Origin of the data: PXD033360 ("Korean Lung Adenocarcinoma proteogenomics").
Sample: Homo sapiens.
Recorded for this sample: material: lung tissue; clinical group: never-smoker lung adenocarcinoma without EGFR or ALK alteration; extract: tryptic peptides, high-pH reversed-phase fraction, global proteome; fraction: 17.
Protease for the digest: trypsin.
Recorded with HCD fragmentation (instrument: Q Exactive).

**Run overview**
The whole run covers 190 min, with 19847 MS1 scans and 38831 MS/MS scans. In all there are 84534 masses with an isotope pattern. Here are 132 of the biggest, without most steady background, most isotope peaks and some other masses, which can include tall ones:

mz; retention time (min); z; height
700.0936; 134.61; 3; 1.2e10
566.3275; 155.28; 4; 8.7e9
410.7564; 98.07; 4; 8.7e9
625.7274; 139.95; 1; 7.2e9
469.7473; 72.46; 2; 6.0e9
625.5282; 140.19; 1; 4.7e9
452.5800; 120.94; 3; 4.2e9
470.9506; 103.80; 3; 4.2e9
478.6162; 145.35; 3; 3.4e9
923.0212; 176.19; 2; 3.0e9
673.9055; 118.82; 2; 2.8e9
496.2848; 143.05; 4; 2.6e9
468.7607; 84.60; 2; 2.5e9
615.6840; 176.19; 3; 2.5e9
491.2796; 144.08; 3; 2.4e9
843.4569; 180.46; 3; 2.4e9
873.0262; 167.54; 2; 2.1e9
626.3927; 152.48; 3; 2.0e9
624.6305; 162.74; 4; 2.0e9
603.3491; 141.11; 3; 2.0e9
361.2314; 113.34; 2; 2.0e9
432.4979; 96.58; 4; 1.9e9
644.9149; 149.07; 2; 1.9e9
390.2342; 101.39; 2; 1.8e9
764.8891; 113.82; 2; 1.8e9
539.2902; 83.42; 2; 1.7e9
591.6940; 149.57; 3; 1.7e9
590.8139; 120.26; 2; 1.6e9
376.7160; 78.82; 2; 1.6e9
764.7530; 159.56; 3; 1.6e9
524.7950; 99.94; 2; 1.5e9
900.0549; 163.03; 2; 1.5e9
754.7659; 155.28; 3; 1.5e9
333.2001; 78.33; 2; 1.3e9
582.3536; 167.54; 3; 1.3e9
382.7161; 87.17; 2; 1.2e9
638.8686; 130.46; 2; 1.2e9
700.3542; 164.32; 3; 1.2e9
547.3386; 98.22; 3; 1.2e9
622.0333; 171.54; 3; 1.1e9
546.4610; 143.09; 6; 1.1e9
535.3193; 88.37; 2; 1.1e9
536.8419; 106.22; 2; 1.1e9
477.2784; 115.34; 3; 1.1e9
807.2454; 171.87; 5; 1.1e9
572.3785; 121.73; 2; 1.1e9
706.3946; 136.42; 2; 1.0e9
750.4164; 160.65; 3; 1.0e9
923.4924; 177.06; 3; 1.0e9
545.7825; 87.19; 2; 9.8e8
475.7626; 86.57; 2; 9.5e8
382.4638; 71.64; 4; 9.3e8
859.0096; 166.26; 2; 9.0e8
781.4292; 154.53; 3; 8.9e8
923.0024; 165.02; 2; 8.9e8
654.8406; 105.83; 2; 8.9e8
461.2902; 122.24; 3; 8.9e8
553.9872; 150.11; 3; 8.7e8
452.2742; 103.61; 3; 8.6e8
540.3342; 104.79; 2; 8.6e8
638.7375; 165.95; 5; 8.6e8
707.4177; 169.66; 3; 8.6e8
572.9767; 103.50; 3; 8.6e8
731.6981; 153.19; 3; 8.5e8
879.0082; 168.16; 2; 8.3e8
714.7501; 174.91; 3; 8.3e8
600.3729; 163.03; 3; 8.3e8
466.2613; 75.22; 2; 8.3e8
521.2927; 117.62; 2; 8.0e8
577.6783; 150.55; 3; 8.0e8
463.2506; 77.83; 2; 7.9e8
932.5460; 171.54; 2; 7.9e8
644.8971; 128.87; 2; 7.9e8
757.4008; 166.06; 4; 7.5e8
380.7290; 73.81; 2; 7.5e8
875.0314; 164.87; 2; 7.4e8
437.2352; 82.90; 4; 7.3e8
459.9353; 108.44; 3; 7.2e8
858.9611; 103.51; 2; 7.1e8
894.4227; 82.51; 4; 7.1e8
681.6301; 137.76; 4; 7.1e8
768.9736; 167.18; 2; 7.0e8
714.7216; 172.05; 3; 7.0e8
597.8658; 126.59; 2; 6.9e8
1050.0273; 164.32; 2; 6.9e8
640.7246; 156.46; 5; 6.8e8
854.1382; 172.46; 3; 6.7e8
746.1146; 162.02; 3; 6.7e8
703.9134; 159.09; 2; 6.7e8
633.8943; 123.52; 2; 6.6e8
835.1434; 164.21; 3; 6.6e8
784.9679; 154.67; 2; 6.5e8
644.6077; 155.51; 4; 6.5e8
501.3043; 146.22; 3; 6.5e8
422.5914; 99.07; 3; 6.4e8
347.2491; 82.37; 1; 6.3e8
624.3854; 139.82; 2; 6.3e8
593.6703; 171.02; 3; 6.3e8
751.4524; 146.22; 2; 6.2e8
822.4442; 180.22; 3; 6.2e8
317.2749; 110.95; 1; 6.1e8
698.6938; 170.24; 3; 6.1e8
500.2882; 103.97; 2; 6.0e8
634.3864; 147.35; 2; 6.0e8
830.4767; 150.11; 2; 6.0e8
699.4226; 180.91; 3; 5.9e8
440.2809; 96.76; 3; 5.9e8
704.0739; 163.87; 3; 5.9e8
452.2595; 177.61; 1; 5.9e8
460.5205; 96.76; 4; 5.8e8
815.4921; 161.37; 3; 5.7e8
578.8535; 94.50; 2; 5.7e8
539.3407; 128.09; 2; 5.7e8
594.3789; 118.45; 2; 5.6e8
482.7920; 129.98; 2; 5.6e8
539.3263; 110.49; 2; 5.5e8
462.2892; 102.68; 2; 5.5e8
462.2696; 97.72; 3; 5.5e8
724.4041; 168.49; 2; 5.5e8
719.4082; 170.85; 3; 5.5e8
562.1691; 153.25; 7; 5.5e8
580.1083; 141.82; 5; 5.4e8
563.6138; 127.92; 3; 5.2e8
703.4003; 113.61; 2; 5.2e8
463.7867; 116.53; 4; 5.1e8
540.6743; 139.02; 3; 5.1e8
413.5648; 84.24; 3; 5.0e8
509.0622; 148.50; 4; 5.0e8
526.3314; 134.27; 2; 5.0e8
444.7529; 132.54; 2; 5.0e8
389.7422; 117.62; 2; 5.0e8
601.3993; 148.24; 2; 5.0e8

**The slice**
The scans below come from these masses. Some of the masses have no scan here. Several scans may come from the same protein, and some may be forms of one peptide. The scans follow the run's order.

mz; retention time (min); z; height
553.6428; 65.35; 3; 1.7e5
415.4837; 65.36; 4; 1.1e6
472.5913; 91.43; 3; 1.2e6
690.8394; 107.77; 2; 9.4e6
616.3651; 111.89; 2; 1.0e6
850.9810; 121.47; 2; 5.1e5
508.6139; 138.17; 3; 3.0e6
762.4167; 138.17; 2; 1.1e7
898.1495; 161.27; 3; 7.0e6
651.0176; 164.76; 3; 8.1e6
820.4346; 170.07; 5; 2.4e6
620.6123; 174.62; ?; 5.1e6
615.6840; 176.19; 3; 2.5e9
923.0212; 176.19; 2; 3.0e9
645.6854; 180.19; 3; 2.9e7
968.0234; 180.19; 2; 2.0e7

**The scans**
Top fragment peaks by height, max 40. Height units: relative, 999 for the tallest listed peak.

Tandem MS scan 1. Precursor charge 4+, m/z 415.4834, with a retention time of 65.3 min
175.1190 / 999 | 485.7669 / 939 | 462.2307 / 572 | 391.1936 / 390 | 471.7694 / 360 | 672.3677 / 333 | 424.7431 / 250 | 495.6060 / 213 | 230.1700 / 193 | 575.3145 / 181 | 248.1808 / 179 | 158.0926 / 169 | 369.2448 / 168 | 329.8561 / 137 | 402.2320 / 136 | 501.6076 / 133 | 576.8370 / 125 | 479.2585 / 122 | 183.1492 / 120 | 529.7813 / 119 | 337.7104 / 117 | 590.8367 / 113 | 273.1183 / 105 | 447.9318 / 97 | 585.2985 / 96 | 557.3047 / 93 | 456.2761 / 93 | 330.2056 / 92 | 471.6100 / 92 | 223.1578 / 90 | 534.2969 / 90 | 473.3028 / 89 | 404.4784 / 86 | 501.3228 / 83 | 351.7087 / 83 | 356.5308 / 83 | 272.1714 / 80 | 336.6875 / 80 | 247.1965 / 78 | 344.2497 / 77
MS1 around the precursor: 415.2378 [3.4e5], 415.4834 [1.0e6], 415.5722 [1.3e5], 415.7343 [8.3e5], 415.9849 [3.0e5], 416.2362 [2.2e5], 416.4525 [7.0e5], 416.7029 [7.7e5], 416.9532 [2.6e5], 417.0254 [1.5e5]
ID: (tmt)-RSQTERPLATDR - firm
Assigned peaks: 175.1190 [y1]; 391.1936 [y3]; 462.2307 [y4]; 575.3145 [y5]; 672.3677 [y6]; 336.6875 [y6 2+]; 479.2585 [y8 2+]; 529.7813 [y9 2+]; 473.3028 [b2]; 351.7087 [b4 2+]; 329.8561 [b6 3+]; 495.6060 [b11 3+]; 158.0926 [y1-NH3]; 273.1183 [y2-NH3]; 557.3047 [y5-H2O]; 585.2985 [y10-NH3 2+]; 456.2761 [b2-NH3]; 485.7669 [b6-NH3 2+]; 534.2969 [b7-NH3 2+]; 590.8367 [b8-NH3 2+]; 230.1700 [tag ion]

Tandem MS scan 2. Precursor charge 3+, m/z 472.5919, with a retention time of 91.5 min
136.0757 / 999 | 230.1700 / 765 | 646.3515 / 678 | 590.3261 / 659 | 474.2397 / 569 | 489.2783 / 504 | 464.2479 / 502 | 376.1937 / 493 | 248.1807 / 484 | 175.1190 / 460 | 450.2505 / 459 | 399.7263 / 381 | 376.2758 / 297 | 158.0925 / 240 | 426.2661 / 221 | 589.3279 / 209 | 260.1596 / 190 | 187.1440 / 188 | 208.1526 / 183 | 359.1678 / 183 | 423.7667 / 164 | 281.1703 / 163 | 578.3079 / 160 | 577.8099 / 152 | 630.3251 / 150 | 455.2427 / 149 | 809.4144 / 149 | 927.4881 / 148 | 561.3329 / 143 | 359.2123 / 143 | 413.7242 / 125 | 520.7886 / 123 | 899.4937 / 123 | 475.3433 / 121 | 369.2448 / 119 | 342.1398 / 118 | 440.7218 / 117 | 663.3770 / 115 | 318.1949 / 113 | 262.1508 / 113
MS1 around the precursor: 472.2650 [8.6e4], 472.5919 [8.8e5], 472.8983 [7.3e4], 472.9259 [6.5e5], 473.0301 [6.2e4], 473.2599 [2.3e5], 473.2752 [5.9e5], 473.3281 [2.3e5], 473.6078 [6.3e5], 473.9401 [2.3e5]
ID: (tmt)-RGYGYTINSR - firm
Assigned peaks: 175.1190 [y1]; 262.1508 [y2]; 376.1937 [y3]; 489.2783 [y4]; 590.3261 [y5]; 663.3770 [b4]; 413.7242 [b5 2+]; 927.4881 [b6]; 464.2479 [b6 2+]; 520.7886 [b7 2+]; 577.8099 [b8 2+]; 158.0925 [y1-NH3]; 359.1678 [y3-NH3]; 426.2661 [b2-NH3]; 589.3279 [b3-NH3]; 646.3515 [b4-NH3]; 809.4144 [b5-NH3]; 455.2427 [b6-H2O 2+]; 899.4937 [a6]; 136.0757 [immonium Y]; 230.1700 [tag ion]; 578.3079 [b8 2+ iso1]

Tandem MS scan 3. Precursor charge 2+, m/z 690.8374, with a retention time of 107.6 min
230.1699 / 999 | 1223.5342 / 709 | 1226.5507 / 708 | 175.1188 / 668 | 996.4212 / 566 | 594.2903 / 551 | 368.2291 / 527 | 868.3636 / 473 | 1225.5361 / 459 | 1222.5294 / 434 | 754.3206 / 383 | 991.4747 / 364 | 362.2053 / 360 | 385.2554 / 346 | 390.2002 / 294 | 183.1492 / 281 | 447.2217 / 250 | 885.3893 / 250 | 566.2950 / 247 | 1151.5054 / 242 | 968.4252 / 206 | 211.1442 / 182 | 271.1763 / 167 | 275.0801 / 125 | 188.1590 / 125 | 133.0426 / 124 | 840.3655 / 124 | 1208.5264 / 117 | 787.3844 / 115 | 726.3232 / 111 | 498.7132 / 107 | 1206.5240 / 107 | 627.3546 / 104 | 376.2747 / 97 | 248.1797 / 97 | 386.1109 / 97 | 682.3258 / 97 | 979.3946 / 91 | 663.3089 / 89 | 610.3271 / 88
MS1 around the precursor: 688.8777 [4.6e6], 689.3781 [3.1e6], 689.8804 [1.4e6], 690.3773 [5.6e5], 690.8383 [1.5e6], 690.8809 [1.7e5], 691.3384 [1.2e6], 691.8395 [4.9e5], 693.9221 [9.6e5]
ID: (tmt)-C(cam)GFC(cam)NQPIR - firm
Assigned peaks: 175.1188 [y1]; 385.2554 [y3]; 627.3546 [y5]; 787.3844 [y6]; 991.4747 [y8]; 390.2002 [b1]; 447.2217 [b2]; 594.2903 [b3]; 754.3206 [b4]; 868.3636 [b5]; 996.4212 [b6]; 271.1763 [y2-NH3]; 368.2291 [y3-NH3]; 610.3271 [y5-NH3]; 979.3946 [b6-NH3]; 362.2053 [a1]; 566.2950 [a3]; 726.3232 [a4]; 840.3655 [a5]; 968.4252 [a6]; 682.3258 [parent-NH3 2+]; 183.1492 [internal PI-CO]; 211.1442 [internal PI]; 275.0801 [internal C(cam)N]; 133.0426 [immonium C(cam)]; 230.1699 [tag ion]

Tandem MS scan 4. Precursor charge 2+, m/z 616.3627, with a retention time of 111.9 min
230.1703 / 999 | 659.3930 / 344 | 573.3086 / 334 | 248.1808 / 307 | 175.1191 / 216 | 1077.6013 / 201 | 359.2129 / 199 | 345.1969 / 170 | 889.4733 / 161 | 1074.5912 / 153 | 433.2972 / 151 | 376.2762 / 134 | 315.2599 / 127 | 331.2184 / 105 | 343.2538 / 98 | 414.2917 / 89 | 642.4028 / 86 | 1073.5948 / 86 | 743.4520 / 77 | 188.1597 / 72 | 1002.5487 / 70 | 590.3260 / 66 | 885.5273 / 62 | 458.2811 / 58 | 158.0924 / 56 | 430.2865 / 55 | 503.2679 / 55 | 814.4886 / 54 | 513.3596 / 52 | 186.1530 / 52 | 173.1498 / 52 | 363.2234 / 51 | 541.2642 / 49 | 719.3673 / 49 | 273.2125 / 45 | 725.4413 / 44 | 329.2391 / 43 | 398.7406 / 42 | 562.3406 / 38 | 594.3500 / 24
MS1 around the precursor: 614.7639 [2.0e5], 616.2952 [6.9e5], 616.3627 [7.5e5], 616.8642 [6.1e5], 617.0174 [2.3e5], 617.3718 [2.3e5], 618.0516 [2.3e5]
ID: (tmt)-IAVETAATAR - firm
Assigned peaks: 175.1191 [y1]; 590.3260 [y6]; 719.3673 [y7]; 889.4733 [y9]; 343.2538 [b1]; 414.2917 [b2]; 513.3596 [b3]; 642.4028 [b4]; 743.4520 [b5]; 814.4886 [b6]; 885.5273 [b7]; 158.0924 [y1-NH3]; 725.4413 [b5-H2O]; 315.2599 [a1]; 230.1703 [tag ion]

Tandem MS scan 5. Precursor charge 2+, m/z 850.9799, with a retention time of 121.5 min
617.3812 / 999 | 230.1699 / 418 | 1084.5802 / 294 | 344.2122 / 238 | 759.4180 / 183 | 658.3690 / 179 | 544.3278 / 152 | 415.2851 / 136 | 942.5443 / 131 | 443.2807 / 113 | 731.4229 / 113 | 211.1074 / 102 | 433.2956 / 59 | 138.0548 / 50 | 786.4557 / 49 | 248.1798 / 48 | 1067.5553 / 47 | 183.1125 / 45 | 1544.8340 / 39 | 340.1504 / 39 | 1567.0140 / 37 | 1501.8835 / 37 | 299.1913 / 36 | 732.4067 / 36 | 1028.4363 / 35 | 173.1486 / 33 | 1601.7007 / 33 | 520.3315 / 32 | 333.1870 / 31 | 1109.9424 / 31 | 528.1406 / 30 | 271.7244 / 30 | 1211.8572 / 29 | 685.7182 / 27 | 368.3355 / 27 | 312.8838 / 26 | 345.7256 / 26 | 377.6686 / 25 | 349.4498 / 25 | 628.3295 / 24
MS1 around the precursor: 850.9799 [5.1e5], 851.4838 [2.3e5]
ID: (tmt)-NVTNTPIDPSGK(tmt) - firm
Assigned peaks: 433.2956 [y2]; 520.3315 [y3]; 617.3812 [y4]; 732.4067 [y5]; 942.5443 [y7]; 344.2122 [b1]; 443.2807 [b2]; 544.3278 [b3]; 658.3690 [b4]; 759.4180 [b5]; 1084.5802 [b8]; 1067.5553 [b8-NH3]; 415.2851 [a2]; 731.4229 [a5]; 230.1699 [tag ion]

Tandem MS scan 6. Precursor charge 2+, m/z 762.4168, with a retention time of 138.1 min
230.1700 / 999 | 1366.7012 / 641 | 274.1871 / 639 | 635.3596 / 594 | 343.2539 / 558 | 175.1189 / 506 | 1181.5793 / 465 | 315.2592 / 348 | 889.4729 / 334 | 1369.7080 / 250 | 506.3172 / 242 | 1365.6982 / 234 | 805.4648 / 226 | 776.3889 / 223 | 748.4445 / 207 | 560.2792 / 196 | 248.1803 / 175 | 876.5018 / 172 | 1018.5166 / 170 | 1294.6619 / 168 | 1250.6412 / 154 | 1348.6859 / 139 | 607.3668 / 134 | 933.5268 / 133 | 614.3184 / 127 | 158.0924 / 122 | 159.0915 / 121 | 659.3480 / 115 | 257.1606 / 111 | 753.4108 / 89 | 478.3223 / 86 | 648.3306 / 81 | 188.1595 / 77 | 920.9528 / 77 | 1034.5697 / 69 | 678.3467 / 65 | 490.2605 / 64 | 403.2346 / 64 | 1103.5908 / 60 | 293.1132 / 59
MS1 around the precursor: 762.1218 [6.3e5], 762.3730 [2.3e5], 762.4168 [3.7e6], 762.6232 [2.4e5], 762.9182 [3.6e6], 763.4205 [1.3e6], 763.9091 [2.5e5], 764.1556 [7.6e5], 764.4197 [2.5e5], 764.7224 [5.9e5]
ID: (tmt)-LYEIGAGTSEVR - firm
Assigned peaks: 175.1189 [y1]; 274.1871 [y2]; 490.2605 [y4]; 648.3306 [y6]; 776.3889 [y8]; 889.4729 [y9]; 1018.5166 [y10]; 1181.5793 [y11]; 343.2539 [b1]; 506.3172 [b2]; 635.3596 [b3]; 748.4445 [b4]; 805.4648 [b5]; 876.5018 [b6]; 933.5268 [b7]; 1034.5697 [b8]; 1250.6412 [b10]; 158.0924 [y1-NH3]; 257.1606 [y2-NH3]; 1103.5908 [b9-H2O]; 315.2592 [a1]; 478.3223 [a2]; 607.3668 [a3]; 753.4108 [parent-H2O 2+]; 293.1132 [internal YE]; 230.1700 [tag ion]

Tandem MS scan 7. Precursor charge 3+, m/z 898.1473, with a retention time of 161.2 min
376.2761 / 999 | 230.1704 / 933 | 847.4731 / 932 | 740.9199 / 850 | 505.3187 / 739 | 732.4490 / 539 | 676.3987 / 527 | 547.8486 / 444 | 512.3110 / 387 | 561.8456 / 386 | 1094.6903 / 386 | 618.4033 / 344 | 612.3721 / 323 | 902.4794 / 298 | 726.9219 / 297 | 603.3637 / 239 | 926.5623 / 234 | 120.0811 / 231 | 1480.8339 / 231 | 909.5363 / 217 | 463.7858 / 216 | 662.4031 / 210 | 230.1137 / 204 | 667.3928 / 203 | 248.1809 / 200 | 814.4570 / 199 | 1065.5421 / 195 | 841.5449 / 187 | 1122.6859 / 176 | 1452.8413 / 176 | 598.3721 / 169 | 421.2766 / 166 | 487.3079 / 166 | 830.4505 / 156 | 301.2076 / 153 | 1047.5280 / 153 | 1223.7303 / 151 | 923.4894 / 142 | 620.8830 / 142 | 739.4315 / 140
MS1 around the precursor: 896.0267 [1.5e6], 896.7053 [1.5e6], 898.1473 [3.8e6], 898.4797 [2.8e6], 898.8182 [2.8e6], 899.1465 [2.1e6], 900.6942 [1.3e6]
ID: (tmt)-LREQLGPVTQEFW(diox)DNLEK(tmt) - good
Assigned peaks: 376.2761 [y1]; 505.3187 [y2]; 618.4033 [y3]; 732.4490 [y4]; 847.4731 [y5]; 1065.5421 [y6]; 926.5623 [b6]; 463.7858 [b6 2+]; 512.3110 [b7 2+]; 1122.6859 [b8]; 561.8456 [b8 2+]; 1223.7303 [b9]; 612.3721 [b9 2+]; 676.3987 [b10 2+]; 1480.8339 [b11]; 740.9199 [b11 2+]; 814.4570 [b12 2+]; 923.4894 [b13 2+]; 487.3079 [y2-H2O]; 830.4505 [y5-NH3]; 1047.5280 [y6-H2O]; 739.4315 [b4-NH3]; 909.5363 [b6-NH3]; 603.3637 [b9-H2O 2+]; 667.3928 [b10-H2O 2+]; 1094.6903 [a8]; 1452.8413 [a11]; 230.1137 [internal TQ]; 120.0811 [immonium F]; 230.1704 [tag ion]

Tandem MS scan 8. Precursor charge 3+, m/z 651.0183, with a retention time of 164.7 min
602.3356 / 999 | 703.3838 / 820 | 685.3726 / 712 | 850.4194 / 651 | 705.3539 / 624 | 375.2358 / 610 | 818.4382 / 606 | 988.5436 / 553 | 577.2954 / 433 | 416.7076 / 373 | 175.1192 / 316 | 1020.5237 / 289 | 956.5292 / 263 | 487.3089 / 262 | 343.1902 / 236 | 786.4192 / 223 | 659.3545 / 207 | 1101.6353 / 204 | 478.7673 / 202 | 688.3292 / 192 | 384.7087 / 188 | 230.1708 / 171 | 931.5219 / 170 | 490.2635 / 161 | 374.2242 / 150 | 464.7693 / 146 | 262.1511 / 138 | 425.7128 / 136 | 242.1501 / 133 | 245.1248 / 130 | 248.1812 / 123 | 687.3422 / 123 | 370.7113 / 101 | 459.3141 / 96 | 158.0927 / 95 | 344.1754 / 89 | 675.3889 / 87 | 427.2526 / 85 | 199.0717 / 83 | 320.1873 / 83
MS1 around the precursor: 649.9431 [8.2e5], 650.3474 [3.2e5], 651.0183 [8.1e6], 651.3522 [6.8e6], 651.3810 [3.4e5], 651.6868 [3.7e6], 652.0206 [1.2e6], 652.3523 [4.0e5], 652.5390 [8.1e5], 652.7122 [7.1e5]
ID: (tmt)-GSLDTM(ox)LGLLQSDLSR - firm
Assigned peaks: 175.1192 [y1]; 262.1511 [y2]; 375.2358 [y3]; 490.2635 [y4]; 577.2954 [y5]; 705.3539 [y6]; 818.4382 [y7]; 931.5219 [y8]; 988.5436 [y9]; 1101.6353 [y10]; 374.2242 [b2]; 487.3089 [b3]; 602.3356 [b4]; 703.3838 [b5]; 850.4194 [b6]; 1020.5237 [b8]; 158.0927 [y1-NH3]; 245.1248 [y2-NH3]; 687.3422 [y6-H2O]; 688.3292 [y6-NH3]; 344.1754 [y6-H2O 2+]; 685.3726 [b5-H2O]; 786.4192 [b6-CH4SO]; 956.5292 [b8-CH4SO]; 459.3141 [a3]; 675.3889 [a5]; 242.1501 [internal LQ]; 230.1708 [tag ion]

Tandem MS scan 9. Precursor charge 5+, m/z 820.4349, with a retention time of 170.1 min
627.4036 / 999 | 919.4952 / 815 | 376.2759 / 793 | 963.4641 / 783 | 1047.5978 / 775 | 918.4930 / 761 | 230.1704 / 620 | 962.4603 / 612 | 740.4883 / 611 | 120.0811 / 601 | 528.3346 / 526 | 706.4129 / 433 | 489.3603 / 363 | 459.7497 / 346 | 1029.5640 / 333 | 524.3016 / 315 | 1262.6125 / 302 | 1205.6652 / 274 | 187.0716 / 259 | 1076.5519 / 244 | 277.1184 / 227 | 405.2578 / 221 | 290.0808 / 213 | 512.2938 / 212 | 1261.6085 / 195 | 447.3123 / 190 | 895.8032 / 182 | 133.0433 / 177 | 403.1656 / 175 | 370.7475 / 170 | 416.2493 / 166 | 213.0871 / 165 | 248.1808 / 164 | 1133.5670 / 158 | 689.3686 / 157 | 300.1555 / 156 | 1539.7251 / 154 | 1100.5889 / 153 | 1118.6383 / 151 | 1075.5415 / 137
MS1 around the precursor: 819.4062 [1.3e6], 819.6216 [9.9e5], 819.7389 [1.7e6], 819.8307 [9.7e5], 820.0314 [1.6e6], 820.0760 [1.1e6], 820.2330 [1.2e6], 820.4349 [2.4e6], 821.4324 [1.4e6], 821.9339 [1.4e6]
ID: (tmt)-VAAGVLC(cam)ELAQDK(tmt)EAADAIDAEGASAPLM(ox)ELLHSR isolated at M+2 - tentative or (tmt)-VAAGVLC(cam)ELAQDK(tmt)EAADAIDAEGASAP(ox)LMELLHSR isolated at M+2 - speculative
The doubt is over which residue is modified.
Assigned peaks (top candidate): 512.2938 [y4]; 528.3346 [b4]; 627.4036 [b5]; 740.4883 [b6]; 1029.5640 [b8]; 1100.5889 [b17 2+]; 1047.5978 [y9-CH4SO]; 1118.6383 [y10-CH4SO]; 1205.6652 [y11-CH4SO]; 133.0433 [immonium C(cam)]; 230.1704 [tag ion]

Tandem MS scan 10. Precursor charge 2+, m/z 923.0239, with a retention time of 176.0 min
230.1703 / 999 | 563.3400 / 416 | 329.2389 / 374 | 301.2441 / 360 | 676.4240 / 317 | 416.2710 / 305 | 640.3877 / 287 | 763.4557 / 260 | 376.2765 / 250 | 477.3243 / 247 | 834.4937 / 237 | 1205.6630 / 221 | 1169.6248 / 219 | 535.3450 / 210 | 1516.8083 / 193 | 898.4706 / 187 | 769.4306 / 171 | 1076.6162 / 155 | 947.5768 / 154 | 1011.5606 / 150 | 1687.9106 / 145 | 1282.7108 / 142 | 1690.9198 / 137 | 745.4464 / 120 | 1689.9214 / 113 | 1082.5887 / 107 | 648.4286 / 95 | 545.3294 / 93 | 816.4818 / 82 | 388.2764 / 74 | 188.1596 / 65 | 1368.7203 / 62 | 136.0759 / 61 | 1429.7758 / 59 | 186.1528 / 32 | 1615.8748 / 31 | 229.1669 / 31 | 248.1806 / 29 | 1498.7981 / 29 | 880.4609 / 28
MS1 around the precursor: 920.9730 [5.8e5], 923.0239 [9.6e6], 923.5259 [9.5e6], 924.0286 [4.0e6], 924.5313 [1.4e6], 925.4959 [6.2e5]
ID: (tmt)-VSFLSALEEYTK(tmt) - firm
Assigned peaks: 376.2765 [y1]; 477.3243 [y2]; 640.3877 [y3]; 769.4306 [y4]; 898.4706 [y5]; 1011.5606 [y6]; 1082.5887 [y7]; 1169.6248 [y8]; 1282.7108 [y9]; 1429.7758 [y10]; 1516.8083 [y11]; 329.2389 [b1]; 416.2710 [b2]; 563.3400 [b3]; 676.4240 [b4]; 763.4557 [b5]; 834.4937 [b6]; 947.5768 [b7]; 1076.6162 [b8]; 1205.6630 [b9]; 1368.7203 [b10]; 880.4609 [y5-H2O]; 1498.7981 [y11-H2O]; 545.3294 [b3-H2O]; 745.4464 [b5-H2O]; 816.4818 [b6-H2O]; 301.2441 [a1]; 388.2764 [a2]; 535.3450 [a3]; 648.4286 [a4]; 136.0759 [immonium Y]; 230.1703 [tag ion]

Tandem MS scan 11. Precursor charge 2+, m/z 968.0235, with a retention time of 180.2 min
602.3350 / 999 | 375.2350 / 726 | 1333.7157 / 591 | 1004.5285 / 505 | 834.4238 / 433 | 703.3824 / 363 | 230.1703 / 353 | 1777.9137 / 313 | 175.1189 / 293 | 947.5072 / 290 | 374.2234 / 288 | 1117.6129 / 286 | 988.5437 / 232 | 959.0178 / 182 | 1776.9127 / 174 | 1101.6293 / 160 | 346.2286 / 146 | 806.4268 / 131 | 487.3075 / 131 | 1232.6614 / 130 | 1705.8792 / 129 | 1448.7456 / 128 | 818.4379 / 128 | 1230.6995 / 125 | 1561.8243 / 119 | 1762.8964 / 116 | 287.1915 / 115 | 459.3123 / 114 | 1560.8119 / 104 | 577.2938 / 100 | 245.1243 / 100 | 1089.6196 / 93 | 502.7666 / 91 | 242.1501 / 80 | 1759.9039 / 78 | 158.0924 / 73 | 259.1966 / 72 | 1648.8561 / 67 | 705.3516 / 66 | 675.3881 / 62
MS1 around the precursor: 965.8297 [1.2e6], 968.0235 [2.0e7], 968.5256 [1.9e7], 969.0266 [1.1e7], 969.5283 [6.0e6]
Relative to scan 8, this peptide measures about 16.00 Da lighter. The peaks in common include that scan's b5, y1, y3, y5, y6, y7, y9 and y10. Shifted by that mass: scan 8's b6 to 834.4238, b8 to 1004.5285.
ID: (tmt)-GSLDTMLGLLQSDLSR - firm
Assigned peaks: 175.1189 [y1]; 375.2350 [y3]; 577.2938 [y5]; 705.3516 [y6]; 818.4379 [y7]; 988.5437 [y9]; 1101.6293 [y10]; 1232.6614 [y11]; 1333.7157 [y12]; 1448.7456 [y13]; 1561.8243 [y14]; 1648.8561 [y15]; 287.1915 [b1]; 374.2234 [b2]; 487.3075 [b3]; 602.3350 [b4]; 703.3824 [b5]; 834.4238 [b6]; 947.5072 [b7]; 1004.5285 [b8]; 1117.6129 [b9]; 1230.6995 [b10]; 1560.8119 [b13]; 158.0924 [y1-NH3]; 245.1243 [y2-NH3]; 259.1966 [a1]; 346.2286 [a2]; 459.3123 [a3]; 675.3881 [a5]; 806.4268 [a6]; 1089.6196 [a9]; 959.0178 [parent-H2O 2+]; 242.1501 [internal LQ]; 230.1703 [tag ion]

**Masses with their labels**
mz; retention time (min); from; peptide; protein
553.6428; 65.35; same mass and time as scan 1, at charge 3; (tmt)-RSQTERPLATDR; SIPA1L1
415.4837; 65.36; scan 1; (tmt)-RSQTERPLATDR; SIPA1L1
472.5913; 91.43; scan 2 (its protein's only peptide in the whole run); (tmt)-RGYGYTINSR; MINPP1 (rests on one peptide)
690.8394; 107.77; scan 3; (tmt)-C(cam)GFC(cam)NQPIR; TGFB1I1
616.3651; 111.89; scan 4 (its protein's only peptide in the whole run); (tmt)-IAVETAATAR; GRK6 (rests on one peptide)
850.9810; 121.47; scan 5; (tmt)-NVTNTPIDPSGK(tmt); SIPA1L1
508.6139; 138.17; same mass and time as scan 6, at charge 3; (tmt)-LYEIGAGTSEVR; IVD
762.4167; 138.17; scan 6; (tmt)-LYEIGAGTSEVR; IVD
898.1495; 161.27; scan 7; (tmt)-LREQLGPVTQEFW(diox)DNLEK(tmt); APOA1
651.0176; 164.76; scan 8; (tmt)-GSLDTM(ox)LGLLQSDLSR; TGFB1I1
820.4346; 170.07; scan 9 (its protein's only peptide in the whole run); (tmt)-VAAGVLC(cam)ELAQDK(tmt)EAADAIDAEGASAPLM(ox)ELLHSR isolated at M+2 (uncertain); JUP, if the peptide is right (rests on one peptide)
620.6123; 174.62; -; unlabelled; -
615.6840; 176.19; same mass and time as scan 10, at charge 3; (tmt)-VSFLSALEEYTK(tmt); APOA1
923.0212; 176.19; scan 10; (tmt)-VSFLSALEEYTK(tmt); APOA1
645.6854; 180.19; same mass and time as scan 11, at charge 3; (tmt)-GSLDTMLGLLQSDLSR; TGFB1I1
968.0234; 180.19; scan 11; (tmt)-GSLDTMLGLLQSDLSR; TGFB1I1

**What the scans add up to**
- Scans 1 and 5: 2 peptides of Signal-induced proliferation-associated 1-like protein 1 (SIPA1L1, O43166). These scans cover residues 6-17 and 820-831 of its 1804 residues.
- Scans 3, 8 and 11: 2 peptides of Transforming growth factor beta-1-induced transcript 1 protein (TGFB1I1, O43294). These scans cover residues 202-217 and 287-295 of its 461 residues.
- Scans 7 and 10: 2 peptides of Apolipoprotein A-I (APOA1, P02647). These scans cover residues 84-101 and 251-262 of its 267 residues.